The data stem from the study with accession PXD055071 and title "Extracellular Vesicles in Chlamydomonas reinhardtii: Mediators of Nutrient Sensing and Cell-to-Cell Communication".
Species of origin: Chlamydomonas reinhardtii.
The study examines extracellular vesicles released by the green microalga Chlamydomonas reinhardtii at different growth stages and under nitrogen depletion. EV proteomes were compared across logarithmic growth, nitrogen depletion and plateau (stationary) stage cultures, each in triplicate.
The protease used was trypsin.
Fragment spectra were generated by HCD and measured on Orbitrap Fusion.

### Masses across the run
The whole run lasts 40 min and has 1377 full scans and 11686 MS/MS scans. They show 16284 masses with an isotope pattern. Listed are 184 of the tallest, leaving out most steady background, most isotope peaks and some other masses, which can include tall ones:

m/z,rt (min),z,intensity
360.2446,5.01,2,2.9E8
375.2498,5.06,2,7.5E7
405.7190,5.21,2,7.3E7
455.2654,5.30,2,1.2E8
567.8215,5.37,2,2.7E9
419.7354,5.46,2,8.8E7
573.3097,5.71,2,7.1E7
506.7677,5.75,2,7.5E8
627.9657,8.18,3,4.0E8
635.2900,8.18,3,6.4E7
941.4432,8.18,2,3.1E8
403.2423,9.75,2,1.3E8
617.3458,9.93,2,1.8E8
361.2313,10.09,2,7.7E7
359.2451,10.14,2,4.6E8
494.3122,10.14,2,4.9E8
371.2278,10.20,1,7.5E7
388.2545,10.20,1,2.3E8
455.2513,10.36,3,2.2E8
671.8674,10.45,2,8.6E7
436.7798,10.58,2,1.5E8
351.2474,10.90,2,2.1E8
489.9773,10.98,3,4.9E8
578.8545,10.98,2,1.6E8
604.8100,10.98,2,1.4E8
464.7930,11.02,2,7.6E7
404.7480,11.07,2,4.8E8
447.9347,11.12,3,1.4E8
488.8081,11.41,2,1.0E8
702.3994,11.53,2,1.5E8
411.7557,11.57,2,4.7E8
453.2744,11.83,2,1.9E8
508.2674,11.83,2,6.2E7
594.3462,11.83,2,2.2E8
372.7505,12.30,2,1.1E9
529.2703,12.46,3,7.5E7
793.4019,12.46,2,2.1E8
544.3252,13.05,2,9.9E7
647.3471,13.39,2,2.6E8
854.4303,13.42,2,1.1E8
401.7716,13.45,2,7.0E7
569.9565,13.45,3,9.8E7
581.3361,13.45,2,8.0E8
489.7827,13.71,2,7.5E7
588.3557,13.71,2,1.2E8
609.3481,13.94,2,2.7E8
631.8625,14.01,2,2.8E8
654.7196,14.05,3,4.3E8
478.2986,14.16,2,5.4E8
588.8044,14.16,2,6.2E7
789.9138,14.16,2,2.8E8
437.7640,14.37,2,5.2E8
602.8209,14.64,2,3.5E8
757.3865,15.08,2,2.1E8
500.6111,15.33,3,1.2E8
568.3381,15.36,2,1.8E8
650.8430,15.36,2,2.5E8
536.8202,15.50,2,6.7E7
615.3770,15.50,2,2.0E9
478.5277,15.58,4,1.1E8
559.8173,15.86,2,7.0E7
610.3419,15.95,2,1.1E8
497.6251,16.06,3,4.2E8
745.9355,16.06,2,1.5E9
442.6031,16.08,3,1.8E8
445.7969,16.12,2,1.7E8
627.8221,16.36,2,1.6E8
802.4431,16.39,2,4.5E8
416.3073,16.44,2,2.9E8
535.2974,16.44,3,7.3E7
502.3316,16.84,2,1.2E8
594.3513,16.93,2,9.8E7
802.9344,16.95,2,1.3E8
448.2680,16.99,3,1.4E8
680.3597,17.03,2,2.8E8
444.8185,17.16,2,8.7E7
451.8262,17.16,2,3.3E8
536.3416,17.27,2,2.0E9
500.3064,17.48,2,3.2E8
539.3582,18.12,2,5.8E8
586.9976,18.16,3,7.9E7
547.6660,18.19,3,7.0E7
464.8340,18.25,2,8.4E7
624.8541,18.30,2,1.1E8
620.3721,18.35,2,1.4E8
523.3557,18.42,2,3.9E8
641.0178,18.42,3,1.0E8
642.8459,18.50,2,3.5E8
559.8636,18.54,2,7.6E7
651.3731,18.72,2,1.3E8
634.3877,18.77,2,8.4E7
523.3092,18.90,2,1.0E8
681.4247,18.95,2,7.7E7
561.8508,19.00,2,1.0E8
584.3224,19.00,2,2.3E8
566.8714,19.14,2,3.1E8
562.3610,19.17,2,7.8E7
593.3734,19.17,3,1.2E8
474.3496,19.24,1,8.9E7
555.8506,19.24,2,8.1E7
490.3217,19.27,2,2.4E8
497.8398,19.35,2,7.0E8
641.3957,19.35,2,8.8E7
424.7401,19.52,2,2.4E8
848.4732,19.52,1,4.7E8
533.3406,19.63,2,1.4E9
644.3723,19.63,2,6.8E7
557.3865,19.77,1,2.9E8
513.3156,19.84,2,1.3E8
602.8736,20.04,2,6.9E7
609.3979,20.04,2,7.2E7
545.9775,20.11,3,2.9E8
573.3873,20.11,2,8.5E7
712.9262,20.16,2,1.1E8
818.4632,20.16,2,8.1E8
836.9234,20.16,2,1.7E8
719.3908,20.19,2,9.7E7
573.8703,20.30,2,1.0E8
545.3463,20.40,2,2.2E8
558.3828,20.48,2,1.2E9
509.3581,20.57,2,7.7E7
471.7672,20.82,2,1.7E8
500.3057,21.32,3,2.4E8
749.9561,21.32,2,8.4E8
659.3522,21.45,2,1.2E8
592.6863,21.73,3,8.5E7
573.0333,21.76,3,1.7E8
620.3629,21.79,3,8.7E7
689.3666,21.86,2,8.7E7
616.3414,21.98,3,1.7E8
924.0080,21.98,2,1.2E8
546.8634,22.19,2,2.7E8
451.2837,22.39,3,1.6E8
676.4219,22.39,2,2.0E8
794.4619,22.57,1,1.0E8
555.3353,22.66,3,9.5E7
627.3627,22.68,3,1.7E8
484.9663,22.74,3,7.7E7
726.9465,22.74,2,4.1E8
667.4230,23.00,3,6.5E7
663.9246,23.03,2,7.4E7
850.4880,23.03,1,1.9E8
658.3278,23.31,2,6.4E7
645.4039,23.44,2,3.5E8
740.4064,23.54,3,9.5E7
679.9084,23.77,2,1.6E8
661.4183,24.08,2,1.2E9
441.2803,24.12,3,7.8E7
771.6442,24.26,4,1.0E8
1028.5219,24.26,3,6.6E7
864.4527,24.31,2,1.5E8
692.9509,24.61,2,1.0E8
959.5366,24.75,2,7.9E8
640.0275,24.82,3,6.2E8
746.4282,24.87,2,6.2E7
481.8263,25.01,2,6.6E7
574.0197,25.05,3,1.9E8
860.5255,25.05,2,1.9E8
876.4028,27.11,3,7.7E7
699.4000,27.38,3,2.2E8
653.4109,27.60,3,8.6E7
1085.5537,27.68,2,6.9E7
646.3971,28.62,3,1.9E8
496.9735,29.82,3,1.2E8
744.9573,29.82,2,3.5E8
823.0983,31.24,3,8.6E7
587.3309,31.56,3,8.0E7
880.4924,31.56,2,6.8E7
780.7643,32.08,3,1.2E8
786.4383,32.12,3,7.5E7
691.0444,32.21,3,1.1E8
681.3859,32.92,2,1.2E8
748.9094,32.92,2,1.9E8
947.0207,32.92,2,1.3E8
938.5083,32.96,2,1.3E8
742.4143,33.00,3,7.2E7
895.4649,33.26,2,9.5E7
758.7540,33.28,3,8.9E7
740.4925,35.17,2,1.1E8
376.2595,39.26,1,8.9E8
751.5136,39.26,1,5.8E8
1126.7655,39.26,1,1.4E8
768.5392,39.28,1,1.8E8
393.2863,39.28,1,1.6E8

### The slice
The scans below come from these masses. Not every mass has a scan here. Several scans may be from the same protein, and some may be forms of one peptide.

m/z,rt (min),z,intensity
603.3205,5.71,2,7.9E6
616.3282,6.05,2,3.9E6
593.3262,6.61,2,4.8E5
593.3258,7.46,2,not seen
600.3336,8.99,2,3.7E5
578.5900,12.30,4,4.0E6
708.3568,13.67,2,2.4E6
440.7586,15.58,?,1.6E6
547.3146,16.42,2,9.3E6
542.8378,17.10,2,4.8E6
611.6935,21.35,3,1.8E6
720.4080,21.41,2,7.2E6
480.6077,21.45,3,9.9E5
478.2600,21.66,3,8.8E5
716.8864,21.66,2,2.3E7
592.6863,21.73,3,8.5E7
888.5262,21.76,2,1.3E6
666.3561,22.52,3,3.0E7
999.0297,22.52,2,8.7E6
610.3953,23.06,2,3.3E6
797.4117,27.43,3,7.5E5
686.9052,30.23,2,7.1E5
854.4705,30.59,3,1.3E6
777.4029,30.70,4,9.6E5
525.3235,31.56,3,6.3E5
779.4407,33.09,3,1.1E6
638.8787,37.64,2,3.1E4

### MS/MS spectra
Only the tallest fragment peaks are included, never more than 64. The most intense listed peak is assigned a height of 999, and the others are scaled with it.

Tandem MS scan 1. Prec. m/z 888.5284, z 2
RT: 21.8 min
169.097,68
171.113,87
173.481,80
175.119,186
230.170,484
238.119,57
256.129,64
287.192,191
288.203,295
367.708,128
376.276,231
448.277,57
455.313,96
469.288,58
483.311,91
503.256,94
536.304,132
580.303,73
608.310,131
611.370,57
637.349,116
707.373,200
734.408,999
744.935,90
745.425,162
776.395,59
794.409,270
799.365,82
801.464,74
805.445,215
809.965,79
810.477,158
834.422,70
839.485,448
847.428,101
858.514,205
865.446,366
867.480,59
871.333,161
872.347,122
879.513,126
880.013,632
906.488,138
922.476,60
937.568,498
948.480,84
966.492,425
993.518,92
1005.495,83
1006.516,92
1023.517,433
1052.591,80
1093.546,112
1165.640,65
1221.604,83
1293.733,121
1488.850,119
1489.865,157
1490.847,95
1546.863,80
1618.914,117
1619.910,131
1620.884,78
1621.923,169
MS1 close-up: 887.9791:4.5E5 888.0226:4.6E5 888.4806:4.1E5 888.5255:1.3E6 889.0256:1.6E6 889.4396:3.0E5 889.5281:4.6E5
Fragment assignments: y1 175.12, tag ion 230.17, b1 287.19, y2 288.20, a3 455.31, b3 483.31, y4 580.30, b5 611.37, b10 2+ 744.94, y11 2+ 745.43, b11 2+ 801.46, b7 839.49, parent-H2O 2+ 879.51, parent-NH3 2+ 880.01, y5 937.57, y6 1052.59, y9 1293.73, b10 1488.85, y11 1489.87
Matches:
1) [+229.1629]-GPVGAIDK[+229.1629]YEIR: 0.99
Source protein: Calcium/calmodulin-dependent protein kinase II association-domain domain-containing protein (CHLRE_16g661850v5, A0A2K3CTK5)

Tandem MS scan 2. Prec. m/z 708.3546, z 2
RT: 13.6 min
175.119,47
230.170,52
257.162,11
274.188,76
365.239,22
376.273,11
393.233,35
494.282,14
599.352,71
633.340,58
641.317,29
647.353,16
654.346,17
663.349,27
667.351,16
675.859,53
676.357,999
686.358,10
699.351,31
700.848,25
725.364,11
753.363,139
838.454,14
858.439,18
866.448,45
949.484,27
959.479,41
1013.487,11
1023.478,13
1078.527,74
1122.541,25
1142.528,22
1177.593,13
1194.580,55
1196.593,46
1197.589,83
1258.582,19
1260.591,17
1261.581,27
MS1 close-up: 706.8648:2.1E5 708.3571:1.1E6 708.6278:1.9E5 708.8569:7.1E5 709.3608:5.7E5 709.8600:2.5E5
Fragment assignments: y1 175.12, tag ion 230.17, y2-NH3 257.16, y2 274.19, a1 365.24, b1 393.23, b2 494.28, y5-CH4SO 599.35, y5 663.35, parent-CH4SO 2+ 676.36, parent-H2O 2+ 699.35, a5 725.36, b5 753.36, a6 838.45, y8-CH4SO 858.44, b6 866.45, b7-CH4SO 949.48, y9-CH4SO 959.48, b7 1013.49, y9 1023.48, b8-CH4SO 1078.53, b8 1142.53, b9-CH4SO 1177.59
Matches:
1) [+229.1629]-YTGSDLM[+15.9949]EVR: 0.99
Source protein: Carbamoyl phosphate synthase arginine-specific large chain, chloroplastic (CHLRE_08g358580v5, A0A2K3DGA4)

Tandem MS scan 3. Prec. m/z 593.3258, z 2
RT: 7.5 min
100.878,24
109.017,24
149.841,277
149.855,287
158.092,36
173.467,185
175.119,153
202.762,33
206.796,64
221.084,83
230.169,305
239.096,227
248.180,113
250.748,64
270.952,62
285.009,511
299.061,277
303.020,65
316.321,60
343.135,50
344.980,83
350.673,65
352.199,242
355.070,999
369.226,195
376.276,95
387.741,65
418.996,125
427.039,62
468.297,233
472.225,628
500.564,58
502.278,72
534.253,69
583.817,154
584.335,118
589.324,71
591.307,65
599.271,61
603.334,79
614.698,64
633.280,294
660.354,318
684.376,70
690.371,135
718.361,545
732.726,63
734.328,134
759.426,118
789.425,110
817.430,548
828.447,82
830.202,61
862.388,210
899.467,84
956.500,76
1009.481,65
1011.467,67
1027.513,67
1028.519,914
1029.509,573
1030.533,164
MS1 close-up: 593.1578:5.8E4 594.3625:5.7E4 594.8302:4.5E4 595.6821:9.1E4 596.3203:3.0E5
Fragment assignments: y1-NH3 158.09, y1 175.12, y3-NH3 352.20, y3 369.23, y4 468.30, b3 502.28, b4 589.32, y6 684.38, a5 690.37, b5 718.36, b6 817.43, y8 899.47
Matches:
1) [+229.1629]-GSQSEVPPR: 0.98
Source protein: a variant or close relative of Pherophorin domain-containing protein (CHLRE_08g364950v5, A0A2K3DGV5)

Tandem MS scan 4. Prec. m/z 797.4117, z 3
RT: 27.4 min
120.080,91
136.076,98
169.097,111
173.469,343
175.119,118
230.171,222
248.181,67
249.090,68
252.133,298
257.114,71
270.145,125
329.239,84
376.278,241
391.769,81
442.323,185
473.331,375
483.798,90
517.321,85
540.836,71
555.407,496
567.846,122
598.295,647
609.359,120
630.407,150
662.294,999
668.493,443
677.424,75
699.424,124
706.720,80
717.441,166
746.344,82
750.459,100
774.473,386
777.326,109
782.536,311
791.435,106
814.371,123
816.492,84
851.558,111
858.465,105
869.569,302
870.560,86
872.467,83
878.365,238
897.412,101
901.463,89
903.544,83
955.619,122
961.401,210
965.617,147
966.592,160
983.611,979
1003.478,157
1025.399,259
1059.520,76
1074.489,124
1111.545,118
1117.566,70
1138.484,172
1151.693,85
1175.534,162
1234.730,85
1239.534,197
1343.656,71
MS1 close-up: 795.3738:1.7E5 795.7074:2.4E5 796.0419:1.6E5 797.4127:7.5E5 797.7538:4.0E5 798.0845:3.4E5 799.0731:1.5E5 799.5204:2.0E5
Fragment assignments: PA internal 169.10, y1 175.12, tag ion 230.17, M[+15.9949]T internal 249.09, PAT-H2O internal 252.13, PAT internal 270.15, b1 329.24, b2 442.32, b3 555.41, y6-CH4SO 598.30, y6 662.29, b4 668.49, y7 777.33, b5 782.54, y8-CH4SO 814.37, b6-H2O 851.56, b6 869.57, y8 878.37, a7 955.62, y9-CH4SO 961.40, b7-NH3 966.59, b7 983.61, y9 1025.40, y10-CH4SO 1074.49, y10 1138.48, b9 1151.69, y11-CH4SO 1175.53, b10-H2O 1234.73, y11 1239.53
Matches:
1) [+229.1629]-VILLNSNPATIM[+15.9949]TDPGM[+15.9949]ADR: 0.99
Source protein: Carbamoyl phosphate synthase arginine-specific large chain, chloroplastic (CHLRE_08g358580v5, A0A2K3DGA4)

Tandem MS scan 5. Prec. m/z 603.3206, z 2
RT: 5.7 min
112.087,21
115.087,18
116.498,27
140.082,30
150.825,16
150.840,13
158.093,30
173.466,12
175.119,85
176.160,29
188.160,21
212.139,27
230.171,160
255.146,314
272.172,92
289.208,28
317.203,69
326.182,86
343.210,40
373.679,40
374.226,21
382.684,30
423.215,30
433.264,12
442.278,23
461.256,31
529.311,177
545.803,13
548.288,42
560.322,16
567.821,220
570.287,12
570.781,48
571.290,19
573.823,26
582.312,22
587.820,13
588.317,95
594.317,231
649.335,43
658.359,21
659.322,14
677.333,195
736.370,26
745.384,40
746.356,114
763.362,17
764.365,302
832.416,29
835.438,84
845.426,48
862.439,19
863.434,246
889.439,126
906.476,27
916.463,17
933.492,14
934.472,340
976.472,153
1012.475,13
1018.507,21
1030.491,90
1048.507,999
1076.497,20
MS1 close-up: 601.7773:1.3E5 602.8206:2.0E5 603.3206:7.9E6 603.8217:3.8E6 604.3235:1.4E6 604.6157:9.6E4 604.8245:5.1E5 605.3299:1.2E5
Fragment assignments: Imm-R-NH3 112.09, y1-NH3 158.09, y1 175.12, tag ion 230.17, y2-NH3 255.15, y2 272.17, a1 289.21, b1 317.20, y3-NH3 326.18, y3 343.21, b2 374.23, a3 433.26, y4 442.28, b3 461.26, y5 529.31, b4 548.29, parent-H2O 2+ 594.32, a5 649.34, y6 658.36, b5-H2O 659.32, b5 677.33, a6 736.37, y7 745.38, b6-H2O 746.36, b6 764.37, y8 832.42, a7 835.44, b7-H2O 845.43, b7 863.43, y9 889.44, a8 906.48, b8-H2O 916.46, b8 934.47
Matches:
1) [+229.1629]-SGSSESVAPR: 0.99
Source protein: a variant or close relative of Pherophorin domain-containing protein (CHLRE_08g364950v5, A0A2K3DGV5)

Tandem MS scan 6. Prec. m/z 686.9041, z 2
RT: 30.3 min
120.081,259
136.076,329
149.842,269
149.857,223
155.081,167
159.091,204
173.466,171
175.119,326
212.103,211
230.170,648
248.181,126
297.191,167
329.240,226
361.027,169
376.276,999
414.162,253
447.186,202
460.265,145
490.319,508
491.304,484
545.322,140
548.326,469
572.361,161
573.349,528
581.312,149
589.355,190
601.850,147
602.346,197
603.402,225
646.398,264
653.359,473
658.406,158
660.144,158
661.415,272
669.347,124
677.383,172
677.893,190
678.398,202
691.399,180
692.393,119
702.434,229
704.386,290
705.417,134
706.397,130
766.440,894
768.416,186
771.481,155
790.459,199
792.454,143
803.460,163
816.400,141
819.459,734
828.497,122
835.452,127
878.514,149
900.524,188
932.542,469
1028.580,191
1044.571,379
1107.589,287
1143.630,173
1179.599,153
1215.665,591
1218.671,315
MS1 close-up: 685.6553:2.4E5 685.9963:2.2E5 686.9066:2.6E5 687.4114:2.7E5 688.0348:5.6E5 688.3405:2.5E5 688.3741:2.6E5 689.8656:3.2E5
Fragment assignments: y1 175.12, tag ion 230.17, b1 329.24, b3 545.32, b4 658.41, parent-H2O 2+ 677.89, parent-NH3 2+ 678.40, b5 771.48, y7 828.50, b6 900.52, b7 1028.58, y9 1044.57
Matches:
1) [+229.1629]-VSELLEQVAR: 0.90
Source protein: ABC transporter domain-containing protein (CHLRE_15g637761v5, A0A2K3CWL4)

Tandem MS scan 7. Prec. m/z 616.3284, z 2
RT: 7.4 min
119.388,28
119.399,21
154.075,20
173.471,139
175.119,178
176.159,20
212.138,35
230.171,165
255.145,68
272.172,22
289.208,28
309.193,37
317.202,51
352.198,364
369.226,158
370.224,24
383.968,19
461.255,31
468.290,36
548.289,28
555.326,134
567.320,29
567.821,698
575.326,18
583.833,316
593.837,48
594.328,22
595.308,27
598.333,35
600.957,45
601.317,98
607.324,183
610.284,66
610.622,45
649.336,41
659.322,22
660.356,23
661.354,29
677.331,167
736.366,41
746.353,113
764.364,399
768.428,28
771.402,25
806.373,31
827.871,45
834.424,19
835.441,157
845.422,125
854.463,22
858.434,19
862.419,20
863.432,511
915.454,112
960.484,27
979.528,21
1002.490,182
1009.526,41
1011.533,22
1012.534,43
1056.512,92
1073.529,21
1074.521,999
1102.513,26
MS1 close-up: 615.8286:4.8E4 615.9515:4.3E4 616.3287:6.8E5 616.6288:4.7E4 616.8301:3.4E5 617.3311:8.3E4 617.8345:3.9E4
Fragment assignments: y1 175.12, tag ion 230.17, y2-NH3 255.15, y2 272.17, a1 289.21, b1 317.20, y3-NH3 352.20, y3 369.23, b3 461.26, y4 468.29, b4 548.29, y5 555.33, parent-H2O 2+ 607.32, a5 649.34, b5-H2O 659.32, b5 677.33, a6 736.37, b6-H2O 746.35, b6 764.36, y7 771.40, a7 835.44, b7-H2O 845.42, y8 858.43, b7 863.43, y9 915.45, b8 960.48
Matches:
1) [+229.1629]-SGSSESVPPR: 0.99
Source protein: Pherophorin domain-containing protein (CHLRE_08g364950v5, A0A2K3DGV5)

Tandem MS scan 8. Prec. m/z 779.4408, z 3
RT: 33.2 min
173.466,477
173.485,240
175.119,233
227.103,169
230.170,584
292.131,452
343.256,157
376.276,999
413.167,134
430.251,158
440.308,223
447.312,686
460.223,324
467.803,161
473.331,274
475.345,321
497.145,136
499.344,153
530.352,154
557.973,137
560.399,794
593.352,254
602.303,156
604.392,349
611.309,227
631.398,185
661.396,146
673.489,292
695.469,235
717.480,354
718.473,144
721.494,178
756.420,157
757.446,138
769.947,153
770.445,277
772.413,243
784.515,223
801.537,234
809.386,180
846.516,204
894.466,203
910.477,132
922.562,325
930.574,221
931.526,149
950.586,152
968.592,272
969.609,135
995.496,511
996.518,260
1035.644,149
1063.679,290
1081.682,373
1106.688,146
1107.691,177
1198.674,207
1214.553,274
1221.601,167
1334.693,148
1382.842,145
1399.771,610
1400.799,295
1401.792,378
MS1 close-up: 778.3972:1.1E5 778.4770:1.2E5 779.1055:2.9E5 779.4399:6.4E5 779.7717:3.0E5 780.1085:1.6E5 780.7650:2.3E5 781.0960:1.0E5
Fragment assignments: tag ion 230.17, y1 376.28, y2 447.31, y3 560.40, b3 593.35, y4 673.49, y5-NH3 784.52, y5 801.54, b6 894.47, y6 930.57, b7 995.50, b9 1221.60, b10 1334.69
Matches:
1) [+229.1629]-TYVGPM[+15.9949]TPELAEQILAK[+229.1629] with an M+1 precursor: 0.90
2) [+229.1629]-TYVGP[+15.9949]MTPELAEQILAK[+229.1629] with an M+1 precursor: 0.05
Source protein: Carbamoyl phosphate synthase arginine-specific large chain, chloroplastic (CHLRE_08g358580v5, A0A2K3DGA4)

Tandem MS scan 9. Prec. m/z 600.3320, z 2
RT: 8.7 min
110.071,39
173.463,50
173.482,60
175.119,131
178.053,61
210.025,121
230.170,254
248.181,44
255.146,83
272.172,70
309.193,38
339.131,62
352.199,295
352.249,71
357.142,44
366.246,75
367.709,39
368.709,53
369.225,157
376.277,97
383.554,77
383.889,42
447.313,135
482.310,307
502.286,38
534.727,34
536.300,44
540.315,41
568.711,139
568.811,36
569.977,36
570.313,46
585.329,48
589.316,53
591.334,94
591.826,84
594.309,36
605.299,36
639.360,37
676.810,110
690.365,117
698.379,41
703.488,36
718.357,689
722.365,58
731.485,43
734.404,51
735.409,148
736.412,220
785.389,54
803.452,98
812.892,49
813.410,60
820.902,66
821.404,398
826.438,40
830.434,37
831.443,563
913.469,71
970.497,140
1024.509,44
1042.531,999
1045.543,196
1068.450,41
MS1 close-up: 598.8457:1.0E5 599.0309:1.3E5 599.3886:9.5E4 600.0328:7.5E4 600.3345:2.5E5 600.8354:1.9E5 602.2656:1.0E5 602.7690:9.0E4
Fragment assignments: y1 175.12, tag ion 230.17, y2-NH3 255.15, y2 272.17, y3-NH3 352.20, y3 369.23, y4 482.31, b3 502.29, b4 589.32, parent-H2O 2+ 591.33, parent-NH3 2+ 591.83, a5 690.37, y6 698.38, b5 718.36, a6 803.45, y7 826.44, b6 831.44, y8 913.47
Matches:
1) [+229.1629]-GSQSELPPR: 0.99
Source protein: Pherophorin domain-containing protein (CHLRE_08g364950v5, A0A2K3DGV5)

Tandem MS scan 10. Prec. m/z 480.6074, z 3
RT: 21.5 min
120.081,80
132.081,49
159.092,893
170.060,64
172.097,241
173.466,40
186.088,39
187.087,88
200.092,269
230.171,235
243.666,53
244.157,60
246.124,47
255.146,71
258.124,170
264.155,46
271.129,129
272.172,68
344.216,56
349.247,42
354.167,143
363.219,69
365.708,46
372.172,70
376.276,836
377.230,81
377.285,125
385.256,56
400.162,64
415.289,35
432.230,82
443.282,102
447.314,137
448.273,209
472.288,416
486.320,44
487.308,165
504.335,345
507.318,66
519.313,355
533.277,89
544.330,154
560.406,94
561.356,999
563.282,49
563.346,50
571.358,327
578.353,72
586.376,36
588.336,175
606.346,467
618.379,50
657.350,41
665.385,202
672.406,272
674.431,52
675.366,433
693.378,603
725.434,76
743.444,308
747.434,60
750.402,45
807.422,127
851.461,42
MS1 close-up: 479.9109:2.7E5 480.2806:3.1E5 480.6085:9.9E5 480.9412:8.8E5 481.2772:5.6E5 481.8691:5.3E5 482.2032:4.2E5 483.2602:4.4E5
Fragment assignments: Imm-F 120.08, Imm-W 159.09, GQ internal 186.09, tag ion 230.17, y2-NH3 2+ 244.16, a1 349.25, y4-NH3 2+ 365.71, y1 376.28, b2 448.27, y2-H2O 486.32, y2-NH3 487.31, y2 504.34, b3 519.31, y3-NH3 544.33, y3 561.36, a4 578.35, b4-H2O 588.34, b4 606.35, a5 665.39, b5-H2O 675.37, b5 693.38, y4 747.43
Matches:
1) [+229.1629]-FAASSWGQK[+229.1629]: 0.99
Source protein: Large ribosomal subunit protein eL14 domain-containing protein (CHLRE_17g701200v5, A8IQE3)

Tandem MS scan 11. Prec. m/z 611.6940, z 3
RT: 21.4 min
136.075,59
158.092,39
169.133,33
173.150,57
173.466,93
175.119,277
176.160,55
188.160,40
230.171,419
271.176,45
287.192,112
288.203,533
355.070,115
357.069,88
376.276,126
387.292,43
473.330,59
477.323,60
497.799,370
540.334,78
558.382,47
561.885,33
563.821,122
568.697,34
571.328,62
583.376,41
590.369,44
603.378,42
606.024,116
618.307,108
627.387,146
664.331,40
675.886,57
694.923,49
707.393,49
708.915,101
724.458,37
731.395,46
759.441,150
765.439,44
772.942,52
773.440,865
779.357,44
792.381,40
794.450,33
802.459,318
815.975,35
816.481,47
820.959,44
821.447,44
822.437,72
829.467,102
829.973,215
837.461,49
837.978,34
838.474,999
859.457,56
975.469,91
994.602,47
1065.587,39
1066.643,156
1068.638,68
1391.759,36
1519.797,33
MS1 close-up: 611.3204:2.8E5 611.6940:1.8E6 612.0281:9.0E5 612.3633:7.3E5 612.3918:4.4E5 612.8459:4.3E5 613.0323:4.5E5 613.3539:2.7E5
Against scan 1, the neutral mass is about 57.02 Da heavier. Shared peaks include scan 1's b1, y1 and y2. Moved by the same mass, divided by the ion's charge: that scan's b3 to 540.33 (b4 here), b10 2+ to 773.44, b11 2+ to 829.97, y5 to 994.60.
Fragment assignments: Imm-Y 136.08, y1-NH3 158.09, y1 175.12, tag ion 230.17, y2-NH3 271.18, b1 287.19, y2 288.20, y5 2+ 497.80, b4 540.33, b8-NH3 2+ 590.37, parent-NH3 3+ 606.02, y9 2+ 675.89, K[+229.1629]YE[+57.0215] internal 707.39, b6 724.46, y11-NH3 2+ 765.44, b10 2+ 773.44, b11 2+ 829.97, y5 994.60
Matches:
1) [+229.1629]-GPVGAIDK[+229.1629]YE[+57.0215]IR: 0.50
2) [+229.1629]-GPVGAID[+57.0215]K[+229.1629]YEIR: 0.15
Source protein: Calcium/calmodulin-dependent protein kinase II association-domain domain-containing protein (CHLRE_16g661850v5, A0A2K3CTK5), if the peptide is right

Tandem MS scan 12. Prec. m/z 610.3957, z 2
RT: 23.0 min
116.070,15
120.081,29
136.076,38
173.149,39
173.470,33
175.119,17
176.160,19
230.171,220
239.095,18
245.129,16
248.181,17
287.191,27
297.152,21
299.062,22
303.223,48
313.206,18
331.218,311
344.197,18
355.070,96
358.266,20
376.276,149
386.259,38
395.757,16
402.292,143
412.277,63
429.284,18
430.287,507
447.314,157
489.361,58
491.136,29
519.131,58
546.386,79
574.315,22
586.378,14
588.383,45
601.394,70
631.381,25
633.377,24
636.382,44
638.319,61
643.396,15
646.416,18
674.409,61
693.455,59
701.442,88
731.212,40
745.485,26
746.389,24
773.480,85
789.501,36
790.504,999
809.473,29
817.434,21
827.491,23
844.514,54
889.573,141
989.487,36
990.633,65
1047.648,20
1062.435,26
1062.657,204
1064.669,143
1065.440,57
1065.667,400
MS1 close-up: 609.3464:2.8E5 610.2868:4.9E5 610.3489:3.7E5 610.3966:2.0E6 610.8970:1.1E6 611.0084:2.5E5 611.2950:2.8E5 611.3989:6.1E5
Fragment assignments: Imm-F 120.08, tag ion 230.17, PF internal 245.13, a1 303.22, b1 331.22, VPF internal 344.20, y1-H2O 358.27, y1 376.28, y5 2+ 395.76, a2 402.29, b2-H2O 412.28, b2 430.29, y2 447.31, y3 546.39, parent-H2O 2+ 601.39, a4 646.42, b4 674.41, y4 693.46, a5 745.49, b5 773.48, y5 790.50, b6 844.51, y6 889.57
Matches:
1) [+229.1629]-TVPFVAK[+229.1629]: 0.99
Source protein: Carbamoyl phosphate synthase arginine-specific large chain, chloroplastic (CHLRE_08g358580v5, A0A2K3DGA4)

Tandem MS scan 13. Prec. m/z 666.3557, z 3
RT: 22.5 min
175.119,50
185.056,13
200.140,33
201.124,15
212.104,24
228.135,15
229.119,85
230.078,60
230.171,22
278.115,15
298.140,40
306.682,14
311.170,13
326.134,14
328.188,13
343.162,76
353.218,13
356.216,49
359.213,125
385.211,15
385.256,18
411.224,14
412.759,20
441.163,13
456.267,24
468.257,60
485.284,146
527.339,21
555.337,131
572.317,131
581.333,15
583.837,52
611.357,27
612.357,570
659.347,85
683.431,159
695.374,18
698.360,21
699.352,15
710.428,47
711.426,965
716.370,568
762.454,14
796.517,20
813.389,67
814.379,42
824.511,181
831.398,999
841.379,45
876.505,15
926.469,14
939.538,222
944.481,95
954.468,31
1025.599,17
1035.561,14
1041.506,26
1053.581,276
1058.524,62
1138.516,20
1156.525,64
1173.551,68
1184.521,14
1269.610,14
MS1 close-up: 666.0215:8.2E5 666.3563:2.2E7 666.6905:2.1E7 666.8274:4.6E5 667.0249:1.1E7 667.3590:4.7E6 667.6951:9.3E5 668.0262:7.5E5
Fragment assignments: y1 175.12, NI-CO internal 200.14, ID-CO internal 201.12, PN internal 212.10, NI internal 228.14, ID internal 229.12, DN internal 230.08, tag ion 230.17, PNV internal 311.17, VID internal 328.19, IDN internal 343.16, PVGV internal 353.22, b1 359.21, GVID internal 385.21, b2 456.27, y4-NH3 468.26, y4 485.28, a3 527.34, b3 555.34, y5 572.32, PVGVID internal 581.33, b4 612.36, y6 659.35, a5 683.43, y7-H2O 698.36, b5 711.43, y7 716.37, a6 796.52, y8-H2O 813.39, y8-NH3 814.38, b6 824.51, y8 831.40, y9-H2O 926.47, b7 939.54, y9 944.48, b8-H2O 1035.56, y10-NH3 1041.51, b8 1053.58, y10 1058.52, y11-NH3 1156.53, y11 1173.55, y12-NH3 1269.61
Matches:
1) [+229.1629]-EPVGVIDNIDGSSPNVR: 0.99
Source protein: Calcium/calmodulin-dependent protein kinase II association-domain domain-containing protein (CHLRE_16g661850v5, A0A2K3CTK5)

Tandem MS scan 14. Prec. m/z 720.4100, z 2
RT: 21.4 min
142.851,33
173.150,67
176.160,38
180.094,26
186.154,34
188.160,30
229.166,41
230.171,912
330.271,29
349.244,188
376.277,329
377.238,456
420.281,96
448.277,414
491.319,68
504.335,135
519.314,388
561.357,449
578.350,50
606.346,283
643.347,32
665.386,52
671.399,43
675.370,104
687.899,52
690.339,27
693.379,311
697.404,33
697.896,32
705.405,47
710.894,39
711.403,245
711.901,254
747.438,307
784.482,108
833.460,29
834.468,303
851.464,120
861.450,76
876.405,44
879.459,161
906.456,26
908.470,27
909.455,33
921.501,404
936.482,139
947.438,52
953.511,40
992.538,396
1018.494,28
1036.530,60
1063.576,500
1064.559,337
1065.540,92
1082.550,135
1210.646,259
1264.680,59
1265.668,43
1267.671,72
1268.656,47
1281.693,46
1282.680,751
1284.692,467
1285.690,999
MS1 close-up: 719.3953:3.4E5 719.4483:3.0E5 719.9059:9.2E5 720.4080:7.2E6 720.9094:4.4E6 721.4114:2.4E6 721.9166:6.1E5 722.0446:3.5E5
The same neutral mass as scan 10, at another charge and at about the same time. The peaks in common include scan 10's b2, b3, b4, b5, y1, y2, y3 and y4.
Fragment assignments: tag ion 230.17, a1 349.24, y1 376.28, b1 377.24, a2 420.28, b2 448.28, a3 491.32, y2 504.34, b3 519.31, y3 561.36, a4 578.35, b4 606.35, a5 665.39, b5-H2O 675.37, b5 693.38, parent-H2O 2+ 711.40, parent-NH3 2+ 711.90, y4 747.44, y5 834.47, a6 851.46, b6-H2O 861.45, b6 879.46, y6 921.50, b7 936.48, y7 992.54, y8 1063.58
Matches:
1) [+229.1629]-FAASSWGQK[+229.1629]: 0.99
Source protein: Large ribosomal subunit protein eL14 domain-containing protein (CHLRE_17g701200v5, A8IQE3)

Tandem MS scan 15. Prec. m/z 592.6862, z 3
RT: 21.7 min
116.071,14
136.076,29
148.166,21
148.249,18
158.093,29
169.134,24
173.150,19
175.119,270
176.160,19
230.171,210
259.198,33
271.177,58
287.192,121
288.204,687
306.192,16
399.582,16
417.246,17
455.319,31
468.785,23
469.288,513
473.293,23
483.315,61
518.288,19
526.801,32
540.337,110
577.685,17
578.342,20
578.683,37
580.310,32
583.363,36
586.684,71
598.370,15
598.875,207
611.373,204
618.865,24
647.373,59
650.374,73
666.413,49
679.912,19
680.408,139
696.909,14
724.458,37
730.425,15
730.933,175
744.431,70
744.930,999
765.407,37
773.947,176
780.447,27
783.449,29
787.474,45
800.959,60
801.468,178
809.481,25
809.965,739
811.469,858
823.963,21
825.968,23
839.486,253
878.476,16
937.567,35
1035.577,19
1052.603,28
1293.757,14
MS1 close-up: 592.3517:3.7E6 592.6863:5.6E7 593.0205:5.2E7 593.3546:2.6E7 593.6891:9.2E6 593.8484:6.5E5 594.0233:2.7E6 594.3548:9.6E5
The same neutral mass as scan 1, at another charge and at about the same time. The peaks in common include scan 1's b7, b10 2+, b11 2+, y1, y2, y4, y5 and y6.
Fragment assignments: Imm-Y 136.08, y1-NH3 158.09, y1 175.12, tag ion 230.17, a1 259.20, y2-NH3 271.18, b1 287.19, y2 288.20, y3 417.25, a3 455.32, y5 2+ 469.29, DK[+229.1629] internal 473.29, b3 483.32, y6-NH3 2+ 518.29, y6 2+ 526.80, b4 540.34, y4 580.31, parent-H2O 3+ 586.68, b8 2+ 598.88, b5 611.37, y8 2+ 618.87, y9 2+ 647.37, K[+229.1629]YE internal 650.37, b9 2+ 680.41, y10 2+ 696.91, b6 724.46, b10 2+ 744.93, b11 2+ 801.47, b7 839.49, y5 937.57, y6-NH3 1035.58, y6 1052.60
Matches:
1) [+229.1629]-GPVGAIDK[+229.1629]YEIR: 0.99
Source protein: Calcium/calmodulin-dependent protein kinase II association-domain domain-containing protein (CHLRE_16g661850v5, A0A2K3CTK5)

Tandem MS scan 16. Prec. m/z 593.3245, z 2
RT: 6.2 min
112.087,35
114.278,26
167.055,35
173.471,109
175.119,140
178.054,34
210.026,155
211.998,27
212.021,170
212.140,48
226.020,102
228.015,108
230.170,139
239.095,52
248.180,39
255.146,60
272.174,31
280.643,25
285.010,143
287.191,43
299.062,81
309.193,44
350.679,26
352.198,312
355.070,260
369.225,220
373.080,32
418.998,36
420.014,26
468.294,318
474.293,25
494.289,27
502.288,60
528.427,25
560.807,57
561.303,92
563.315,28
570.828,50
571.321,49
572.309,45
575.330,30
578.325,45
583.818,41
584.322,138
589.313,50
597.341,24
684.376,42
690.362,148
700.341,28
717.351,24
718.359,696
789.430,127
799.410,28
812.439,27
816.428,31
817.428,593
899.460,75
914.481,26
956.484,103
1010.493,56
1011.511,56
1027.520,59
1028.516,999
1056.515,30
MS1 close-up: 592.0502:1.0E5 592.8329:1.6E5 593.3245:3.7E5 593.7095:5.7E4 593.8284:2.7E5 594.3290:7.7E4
The same precursor as scan 3. Recurring here: scan 3's b4, b5, b6, y1, y3, y4, y6 and y8.
Fragment assignments: Imm-R-NH3 112.09, y1 175.12, tag ion 230.17, y2-NH3 255.15, y2 272.17, b1 287.19, y3-NH3 352.20, y3 369.23, y4 468.29, a3 474.29, b3 502.29, parent-H2O 2+ 584.32, b4 589.31, y5 597.34, y6 684.38, a5 690.36, b5-H2O 700.34, b5 718.36, a6 789.43, b6-H2O 799.41, y7 812.44, b6 817.43, y8 899.46, b7 914.48, b8 1011.51
Matches:
1) [+229.1629]-GSQSEVPPR: 0.99
Source protein: a variant or close relative of Pherophorin domain-containing protein (CHLRE_08g364950v5, A0A2K3DGV5)

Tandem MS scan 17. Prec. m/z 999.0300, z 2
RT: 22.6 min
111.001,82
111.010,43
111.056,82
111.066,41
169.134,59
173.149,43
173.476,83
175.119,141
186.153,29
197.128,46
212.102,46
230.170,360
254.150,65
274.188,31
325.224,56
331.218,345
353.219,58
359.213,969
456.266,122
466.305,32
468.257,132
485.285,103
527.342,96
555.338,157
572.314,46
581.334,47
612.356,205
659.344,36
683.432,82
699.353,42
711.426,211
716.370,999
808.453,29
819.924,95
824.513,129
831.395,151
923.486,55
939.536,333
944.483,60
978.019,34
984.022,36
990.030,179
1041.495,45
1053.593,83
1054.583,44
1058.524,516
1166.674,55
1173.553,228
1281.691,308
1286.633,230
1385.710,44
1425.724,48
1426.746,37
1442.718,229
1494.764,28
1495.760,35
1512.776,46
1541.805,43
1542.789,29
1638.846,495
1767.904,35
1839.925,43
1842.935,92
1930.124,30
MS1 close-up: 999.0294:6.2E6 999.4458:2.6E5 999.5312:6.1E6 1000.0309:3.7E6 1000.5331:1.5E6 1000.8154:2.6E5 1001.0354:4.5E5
Same neutral mass as scan 13, in a different charge state and at about the same time. The peaks in common include that scan's y4, y5, y6, y7, y8, y9, y10 and y11.
Fragment assignments: PV-CO internal 169.13, y1 175.12, PV internal 197.13, PN internal 212.10, tag ion 230.17, PVG internal 254.15, y2 274.19, a1 331.22, PVGV internal 353.22, b1 359.21, b2 456.27, PVGVI internal 466.31, y4-NH3 468.26, y4 485.29, a3 527.34, b3 555.34, y5 572.31, PVGVID internal 581.33, b4 612.36, y6 659.34, a5 683.43, b5 711.43, y7 716.37, y16 2+ 819.92, b6 824.51, y8 831.40, b7 939.54, y9 944.48, parent-H2O 2+ 990.03, y10-NH3 1041.50, y10 1058.52, b9 1166.67, y11 1173.55, b10 1281.69, y12 1286.63, y13 1385.71, y14 1442.72, b13-H2O 1494.76, b13-NH3 1495.76, b13 1512.78, y15 1541.81, y16 1638.85
Matches:
1) [+229.1629]-EPVGVIDNIDGSSPNVR: 0.99
Source protein: Calcium/calmodulin-dependent protein kinase II association-domain domain-containing protein (CHLRE_16g661850v5, A0A2K3CTK5)

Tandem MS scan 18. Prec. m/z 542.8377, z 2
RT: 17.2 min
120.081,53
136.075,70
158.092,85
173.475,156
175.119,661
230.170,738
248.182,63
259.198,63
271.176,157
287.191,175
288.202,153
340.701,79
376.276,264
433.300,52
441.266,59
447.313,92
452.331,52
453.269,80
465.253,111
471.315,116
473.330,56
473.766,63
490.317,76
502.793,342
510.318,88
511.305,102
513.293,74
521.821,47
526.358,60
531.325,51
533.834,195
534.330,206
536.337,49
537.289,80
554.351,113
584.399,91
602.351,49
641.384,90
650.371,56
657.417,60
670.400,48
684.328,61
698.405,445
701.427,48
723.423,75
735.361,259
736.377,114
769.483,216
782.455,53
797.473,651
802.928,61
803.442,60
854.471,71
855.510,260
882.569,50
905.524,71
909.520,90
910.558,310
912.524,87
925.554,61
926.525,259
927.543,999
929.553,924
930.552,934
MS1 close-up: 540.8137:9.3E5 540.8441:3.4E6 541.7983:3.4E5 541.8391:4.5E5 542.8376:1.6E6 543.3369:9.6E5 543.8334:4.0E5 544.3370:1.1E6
Fragment assignments: y1-NH3 158.09, y1 175.12, tag ion 230.17, a1 259.20, y2-NH3 271.18, b1 287.19, y2 288.20, b3 441.27, a4 526.36, y5 531.33, parent-H2O 2+ 533.83, parent-NH3 2+ 534.33, b4-H2O 536.34, b4 554.35, b5 641.38, b6 698.41, y7 701.43, a7 769.48, b7 797.47, b8 910.56
Matches:
1) [+229.1629]-GPGISGVLR: 0.99
Source protein: Uncharacterized protein (CHLRE_17g721450v5, A0A2K3CQA5)

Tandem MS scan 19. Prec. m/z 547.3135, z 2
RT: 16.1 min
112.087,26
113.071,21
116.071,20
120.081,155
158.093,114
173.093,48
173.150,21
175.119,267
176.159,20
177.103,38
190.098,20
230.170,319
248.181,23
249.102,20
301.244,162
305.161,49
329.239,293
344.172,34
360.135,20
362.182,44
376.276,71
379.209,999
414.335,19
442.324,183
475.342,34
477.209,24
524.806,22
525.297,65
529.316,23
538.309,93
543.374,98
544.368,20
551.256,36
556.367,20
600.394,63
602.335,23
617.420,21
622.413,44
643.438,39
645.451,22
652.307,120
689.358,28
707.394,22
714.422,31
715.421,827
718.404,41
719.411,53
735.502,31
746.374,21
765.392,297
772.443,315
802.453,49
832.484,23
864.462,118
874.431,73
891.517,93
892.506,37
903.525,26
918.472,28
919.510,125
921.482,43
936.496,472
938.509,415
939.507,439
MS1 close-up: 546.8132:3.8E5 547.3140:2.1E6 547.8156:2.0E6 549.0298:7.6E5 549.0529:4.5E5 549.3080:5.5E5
Fragment assignments: Imm-R-NH3 112.09, Imm-F 120.08, y1-NH3 158.09, y1 175.12, tag ion 230.17, a1 301.24, y2-NH3 305.16, b1 329.24, y3-NH3 362.18, y3 379.21, b2 442.32, y4-NH3 477.21, parent-H2O 2+ 538.31, b3 543.37, y5 551.26, b4 600.39, y6 652.31, b5 715.42, y7 765.39, b6 772.44, a7 891.52, b7 919.51
Matches:
1) [+229.1629]-VITGDGFR: 0.99
Source protein: Uncharacterized protein (CHLRE_17g721450v5, A0A2K3CQA5)

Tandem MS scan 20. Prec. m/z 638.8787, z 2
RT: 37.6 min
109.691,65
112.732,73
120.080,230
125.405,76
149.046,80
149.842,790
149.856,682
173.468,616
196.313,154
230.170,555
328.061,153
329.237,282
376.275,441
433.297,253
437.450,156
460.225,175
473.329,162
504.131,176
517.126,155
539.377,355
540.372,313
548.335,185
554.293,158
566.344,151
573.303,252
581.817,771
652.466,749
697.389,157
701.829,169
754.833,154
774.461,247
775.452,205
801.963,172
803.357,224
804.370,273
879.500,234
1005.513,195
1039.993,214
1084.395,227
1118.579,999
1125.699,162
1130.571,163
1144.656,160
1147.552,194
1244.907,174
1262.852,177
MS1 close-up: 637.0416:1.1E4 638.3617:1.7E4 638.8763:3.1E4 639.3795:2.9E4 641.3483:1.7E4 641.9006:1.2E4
Fragment assignments: no assignments
Matches: no peptide assigned

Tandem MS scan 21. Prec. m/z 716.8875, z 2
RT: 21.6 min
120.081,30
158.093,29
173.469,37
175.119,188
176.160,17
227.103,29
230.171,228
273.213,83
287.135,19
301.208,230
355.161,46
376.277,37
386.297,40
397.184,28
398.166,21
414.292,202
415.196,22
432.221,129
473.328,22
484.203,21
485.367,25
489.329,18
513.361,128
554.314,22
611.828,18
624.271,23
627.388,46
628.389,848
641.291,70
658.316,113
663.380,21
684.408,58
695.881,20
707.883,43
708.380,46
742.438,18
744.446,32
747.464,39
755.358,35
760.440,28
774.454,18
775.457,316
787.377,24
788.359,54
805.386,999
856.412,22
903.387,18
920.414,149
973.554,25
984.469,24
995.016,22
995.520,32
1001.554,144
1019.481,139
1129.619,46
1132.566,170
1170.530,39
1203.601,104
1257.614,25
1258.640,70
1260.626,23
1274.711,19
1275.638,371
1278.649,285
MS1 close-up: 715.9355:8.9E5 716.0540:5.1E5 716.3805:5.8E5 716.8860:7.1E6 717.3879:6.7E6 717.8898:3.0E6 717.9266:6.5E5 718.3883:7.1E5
Fragment assignments: Imm-F 120.08, y1-NH3 158.09, y1 175.12, PE internal 227.10, tag ion 230.17, a1 273.21, y2-NH3 287.14, b1 301.21, PEQ internal 355.16, a2 386.30, b2 414.29, y3-NH3 415.20, y3 432.22, PEQE internal 484.20, a3 485.37, b3 513.36, b4 628.39, y5-NH3 641.29, y5 658.32, parent-H2O 2+ 707.88, parent-NH3 2+ 708.38, a5 747.46, b5 775.46, y6-H2O 787.38, y6-NH3 788.36, y6 805.39, y7-NH3 903.39, y7 920.41, a7 973.55, b7 1001.55, y8 1019.48, b8 1129.62, y9 1132.57
Matches:
1) [+229.1629]-ALVDFPEQER: 0.99
Source protein: Large ribosomal subunit protein eL14 domain-containing protein (CHLRE_17g701200v5, A8IQE3)

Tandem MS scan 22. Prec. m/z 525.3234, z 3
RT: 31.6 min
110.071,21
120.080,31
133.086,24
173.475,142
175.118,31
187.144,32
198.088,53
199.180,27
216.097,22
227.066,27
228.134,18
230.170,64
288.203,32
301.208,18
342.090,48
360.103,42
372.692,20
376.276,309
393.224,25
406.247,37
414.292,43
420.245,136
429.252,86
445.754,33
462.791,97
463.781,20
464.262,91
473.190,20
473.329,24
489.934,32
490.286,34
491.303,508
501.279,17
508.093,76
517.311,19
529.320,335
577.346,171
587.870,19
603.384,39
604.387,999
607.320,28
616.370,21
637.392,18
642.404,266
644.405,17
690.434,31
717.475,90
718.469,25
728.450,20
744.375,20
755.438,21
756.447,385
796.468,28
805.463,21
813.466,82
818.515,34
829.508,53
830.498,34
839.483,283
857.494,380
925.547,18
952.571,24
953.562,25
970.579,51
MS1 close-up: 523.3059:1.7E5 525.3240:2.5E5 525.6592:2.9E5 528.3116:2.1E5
Fragment assignments: NT-H2O internal 198.09, NT internal 216.10, LN internal 228.13, tag ion 230.17, b1 301.21, y1 376.28, b2 414.29, y2 491.30, b3 529.32, y3 604.39, b4 642.40, y4 717.48, a5 728.45, b5 756.45, y5 818.52, b6-H2O 839.48, b6 857.49, b7-H2O 952.57, b7 970.58
Matches:
1) [+229.1629]-ALDLNTIIDK[+229.1629]: 0.99
Source protein: DUF1421 domain-containing protein (CHLRE_13g590650v5, A0A2K3D123)

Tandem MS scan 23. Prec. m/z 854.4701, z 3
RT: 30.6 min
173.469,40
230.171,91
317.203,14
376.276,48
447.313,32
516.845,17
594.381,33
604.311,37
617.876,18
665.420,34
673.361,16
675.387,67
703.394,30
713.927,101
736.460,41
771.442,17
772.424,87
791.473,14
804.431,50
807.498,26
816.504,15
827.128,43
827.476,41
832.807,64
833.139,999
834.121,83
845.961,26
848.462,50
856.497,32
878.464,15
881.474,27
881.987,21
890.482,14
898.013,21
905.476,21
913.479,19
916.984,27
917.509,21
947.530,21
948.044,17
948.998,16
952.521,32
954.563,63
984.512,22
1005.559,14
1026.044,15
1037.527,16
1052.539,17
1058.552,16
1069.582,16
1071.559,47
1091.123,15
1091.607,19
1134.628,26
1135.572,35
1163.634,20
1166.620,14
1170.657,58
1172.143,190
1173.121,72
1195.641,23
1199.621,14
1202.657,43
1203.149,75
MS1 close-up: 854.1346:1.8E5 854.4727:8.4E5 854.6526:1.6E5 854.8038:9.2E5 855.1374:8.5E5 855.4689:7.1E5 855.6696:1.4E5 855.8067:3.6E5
Fragment assignments: tag ion 230.17, b1 317.20, y1 376.28, y2 447.31, y3 594.38, b4 604.31, y4 665.42, a5 675.39, b5 703.39, y9 2+ 713.93, y5 736.46, y10 2+ 771.44, b11 2+ 804.43, y6 807.50, parent-CH4SO 3+ 833.14, parent-H2O 3+ 848.46, y12 2+ 856.50, b13 2+ 913.48, b14 2+ 949.00, y7 954.56, b15 2+ 984.51, y8 1069.58, b9-CH4SO 1071.56, b9 1135.57
Matches:
1) [+229.1629]-STGEVM[+15.9949]GIDK[+229.1629]DFAAAFAK[+229.1629]: 0.99
Source protein: Carbamoyl phosphate synthase arginine-specific large chain, chloroplastic (CHLRE_08g358580v5, A0A2K3DGA4)

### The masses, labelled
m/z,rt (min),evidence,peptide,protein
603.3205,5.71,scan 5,[+229.1629]-SGSSESVAPR,a variant or close relative of Pherophorin domain-containing protein (A0A2K3DGV5)
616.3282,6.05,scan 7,[+229.1629]-SGSSESVPPR,Pherophorin domain-containing protein (A0A2K3DGV5)
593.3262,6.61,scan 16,[+229.1629]-GSQSEVPPR,a variant or close relative of Pherophorin domain-containing protein (A0A2K3DGV5)
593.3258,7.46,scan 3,[+229.1629]-GSQSEVPPR,a variant or close relative of Pherophorin domain-containing protein (A0A2K3DGV5)
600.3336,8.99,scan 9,[+229.1629]-GSQSELPPR,Pherophorin domain-containing protein (A0A2K3DGV5)
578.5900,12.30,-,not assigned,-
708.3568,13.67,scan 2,[+229.1629]-YTGSDLM[+15.9949]EVR,"Carbamoyl phosphate synthase arginine-specific large chain, chloroplastic (A0A2K3DGA4)"
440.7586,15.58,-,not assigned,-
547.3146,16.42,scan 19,[+229.1629]-VITGDGFR,Uncharacterized protein (A0A2K3CQA5)
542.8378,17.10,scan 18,[+229.1629]-GPGISGVLR,Uncharacterized protein (A0A2K3CQA5)
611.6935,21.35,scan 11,[+229.1629]-GPVGAIDK[+229.1629]YE[+57.0215]IR (uncertain),"Calcium/calmodulin-dependent protein kinase II association-domain domain-containing protein (A0A2K3CTK5), if the peptide is right"
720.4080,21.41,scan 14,[+229.1629]-FAASSWGQK[+229.1629],Large ribosomal subunit protein eL14 domain-containing protein (A8IQE3)
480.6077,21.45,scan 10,[+229.1629]-FAASSWGQK[+229.1629],Large ribosomal subunit protein eL14 domain-containing protein (A8IQE3)
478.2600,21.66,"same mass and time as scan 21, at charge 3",[+229.1629]-ALVDFPEQER,Large ribosomal subunit protein eL14 domain-containing protein (A8IQE3)
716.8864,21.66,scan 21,[+229.1629]-ALVDFPEQER,Large ribosomal subunit protein eL14 domain-containing protein (A8IQE3)
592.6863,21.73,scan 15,[+229.1629]-GPVGAIDK[+229.1629]YEIR,Calcium/calmodulin-dependent protein kinase II association-domain domain-containing protein (A0A2K3CTK5)
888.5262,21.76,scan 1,[+229.1629]-GPVGAIDK[+229.1629]YEIR,Calcium/calmodulin-dependent protein kinase II association-domain domain-containing protein (A0A2K3CTK5)
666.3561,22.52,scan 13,[+229.1629]-EPVGVIDNIDGSSPNVR,Calcium/calmodulin-dependent protein kinase II association-domain domain-containing protein (A0A2K3CTK5)
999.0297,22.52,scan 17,[+229.1629]-EPVGVIDNIDGSSPNVR,Calcium/calmodulin-dependent protein kinase II association-domain domain-containing protein (A0A2K3CTK5)
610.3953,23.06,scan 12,[+229.1629]-TVPFVAK[+229.1629],"Carbamoyl phosphate synthase arginine-specific large chain, chloroplastic (A0A2K3DGA4)"
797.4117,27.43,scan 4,[+229.1629]-VILLNSNPATIM[+15.9949]TDPGM[+15.9949]ADR,"Carbamoyl phosphate synthase arginine-specific large chain, chloroplastic (A0A2K3DGA4)"
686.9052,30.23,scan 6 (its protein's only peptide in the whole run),[+229.1629]-VSELLEQVAR,ABC transporter domain-containing protein (A0A2K3CWL4) (rests on one peptide)
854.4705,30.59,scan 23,[+229.1629]-STGEVM[+15.9949]GIDK[+229.1629]DFAAAFAK[+229.1629],"Carbamoyl phosphate synthase arginine-specific large chain, chloroplastic (A0A2K3DGA4)"
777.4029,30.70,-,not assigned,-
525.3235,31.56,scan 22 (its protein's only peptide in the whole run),[+229.1629]-ALDLNTIIDK[+229.1629],DUF1421 domain-containing protein (A0A2K3D123) (rests on one peptide)
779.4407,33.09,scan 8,[+229.1629]-TYVGPM[+15.9949]TPELAEQILAK[+229.1629] with an M+1 precursor (site uncertain),"Carbamoyl phosphate synthase arginine-specific large chain, chloroplastic (A0A2K3DGA4)"
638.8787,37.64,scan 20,not assigned,-

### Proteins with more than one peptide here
- Scans 1, 13, 15 and 17: 2 peptides of Calcium/calmodulin-dependent protein kinase II association-domain domain-containing protein (CHLRE_16g661850v5, A0A2K3CTK5). These scans cover residues 177-188 and 302-318 of its 379 residues. Scan 11 may belong here too.
- Scans 2, 4, 8, 12 and 23: 5 peptides of Carbamoyl phosphate synthase arginine-specific large chain, chloroplastic (CHLRE_08g358580v5, A0A2K3DGA4). These scans cover residues 124-160, 584-593, 941-947 and 1005-1022 of its 1177 residues.
- Scans 3, 5, 7, 9 and 16: 4 peptides of Pherophorin domain-containing protein (CHLRE_08g364950v5, A0A2K3DGV5) or of its close relatives.
- Scans 10, 14 and 21: 2 peptides of Large ribosomal subunit protein eL14 domain-containing protein (CHLRE_17g701200v5, A8IQE3). These scans cover residues 36-45 and 84-92 of its 137 residues.
- Scans 18 and 19: 2 peptides of Uncharacterized protein (CHLRE_17g721450v5, A0A2K3CQA5). These scans cover residues 481-489 and 496-503 of its 578 residues.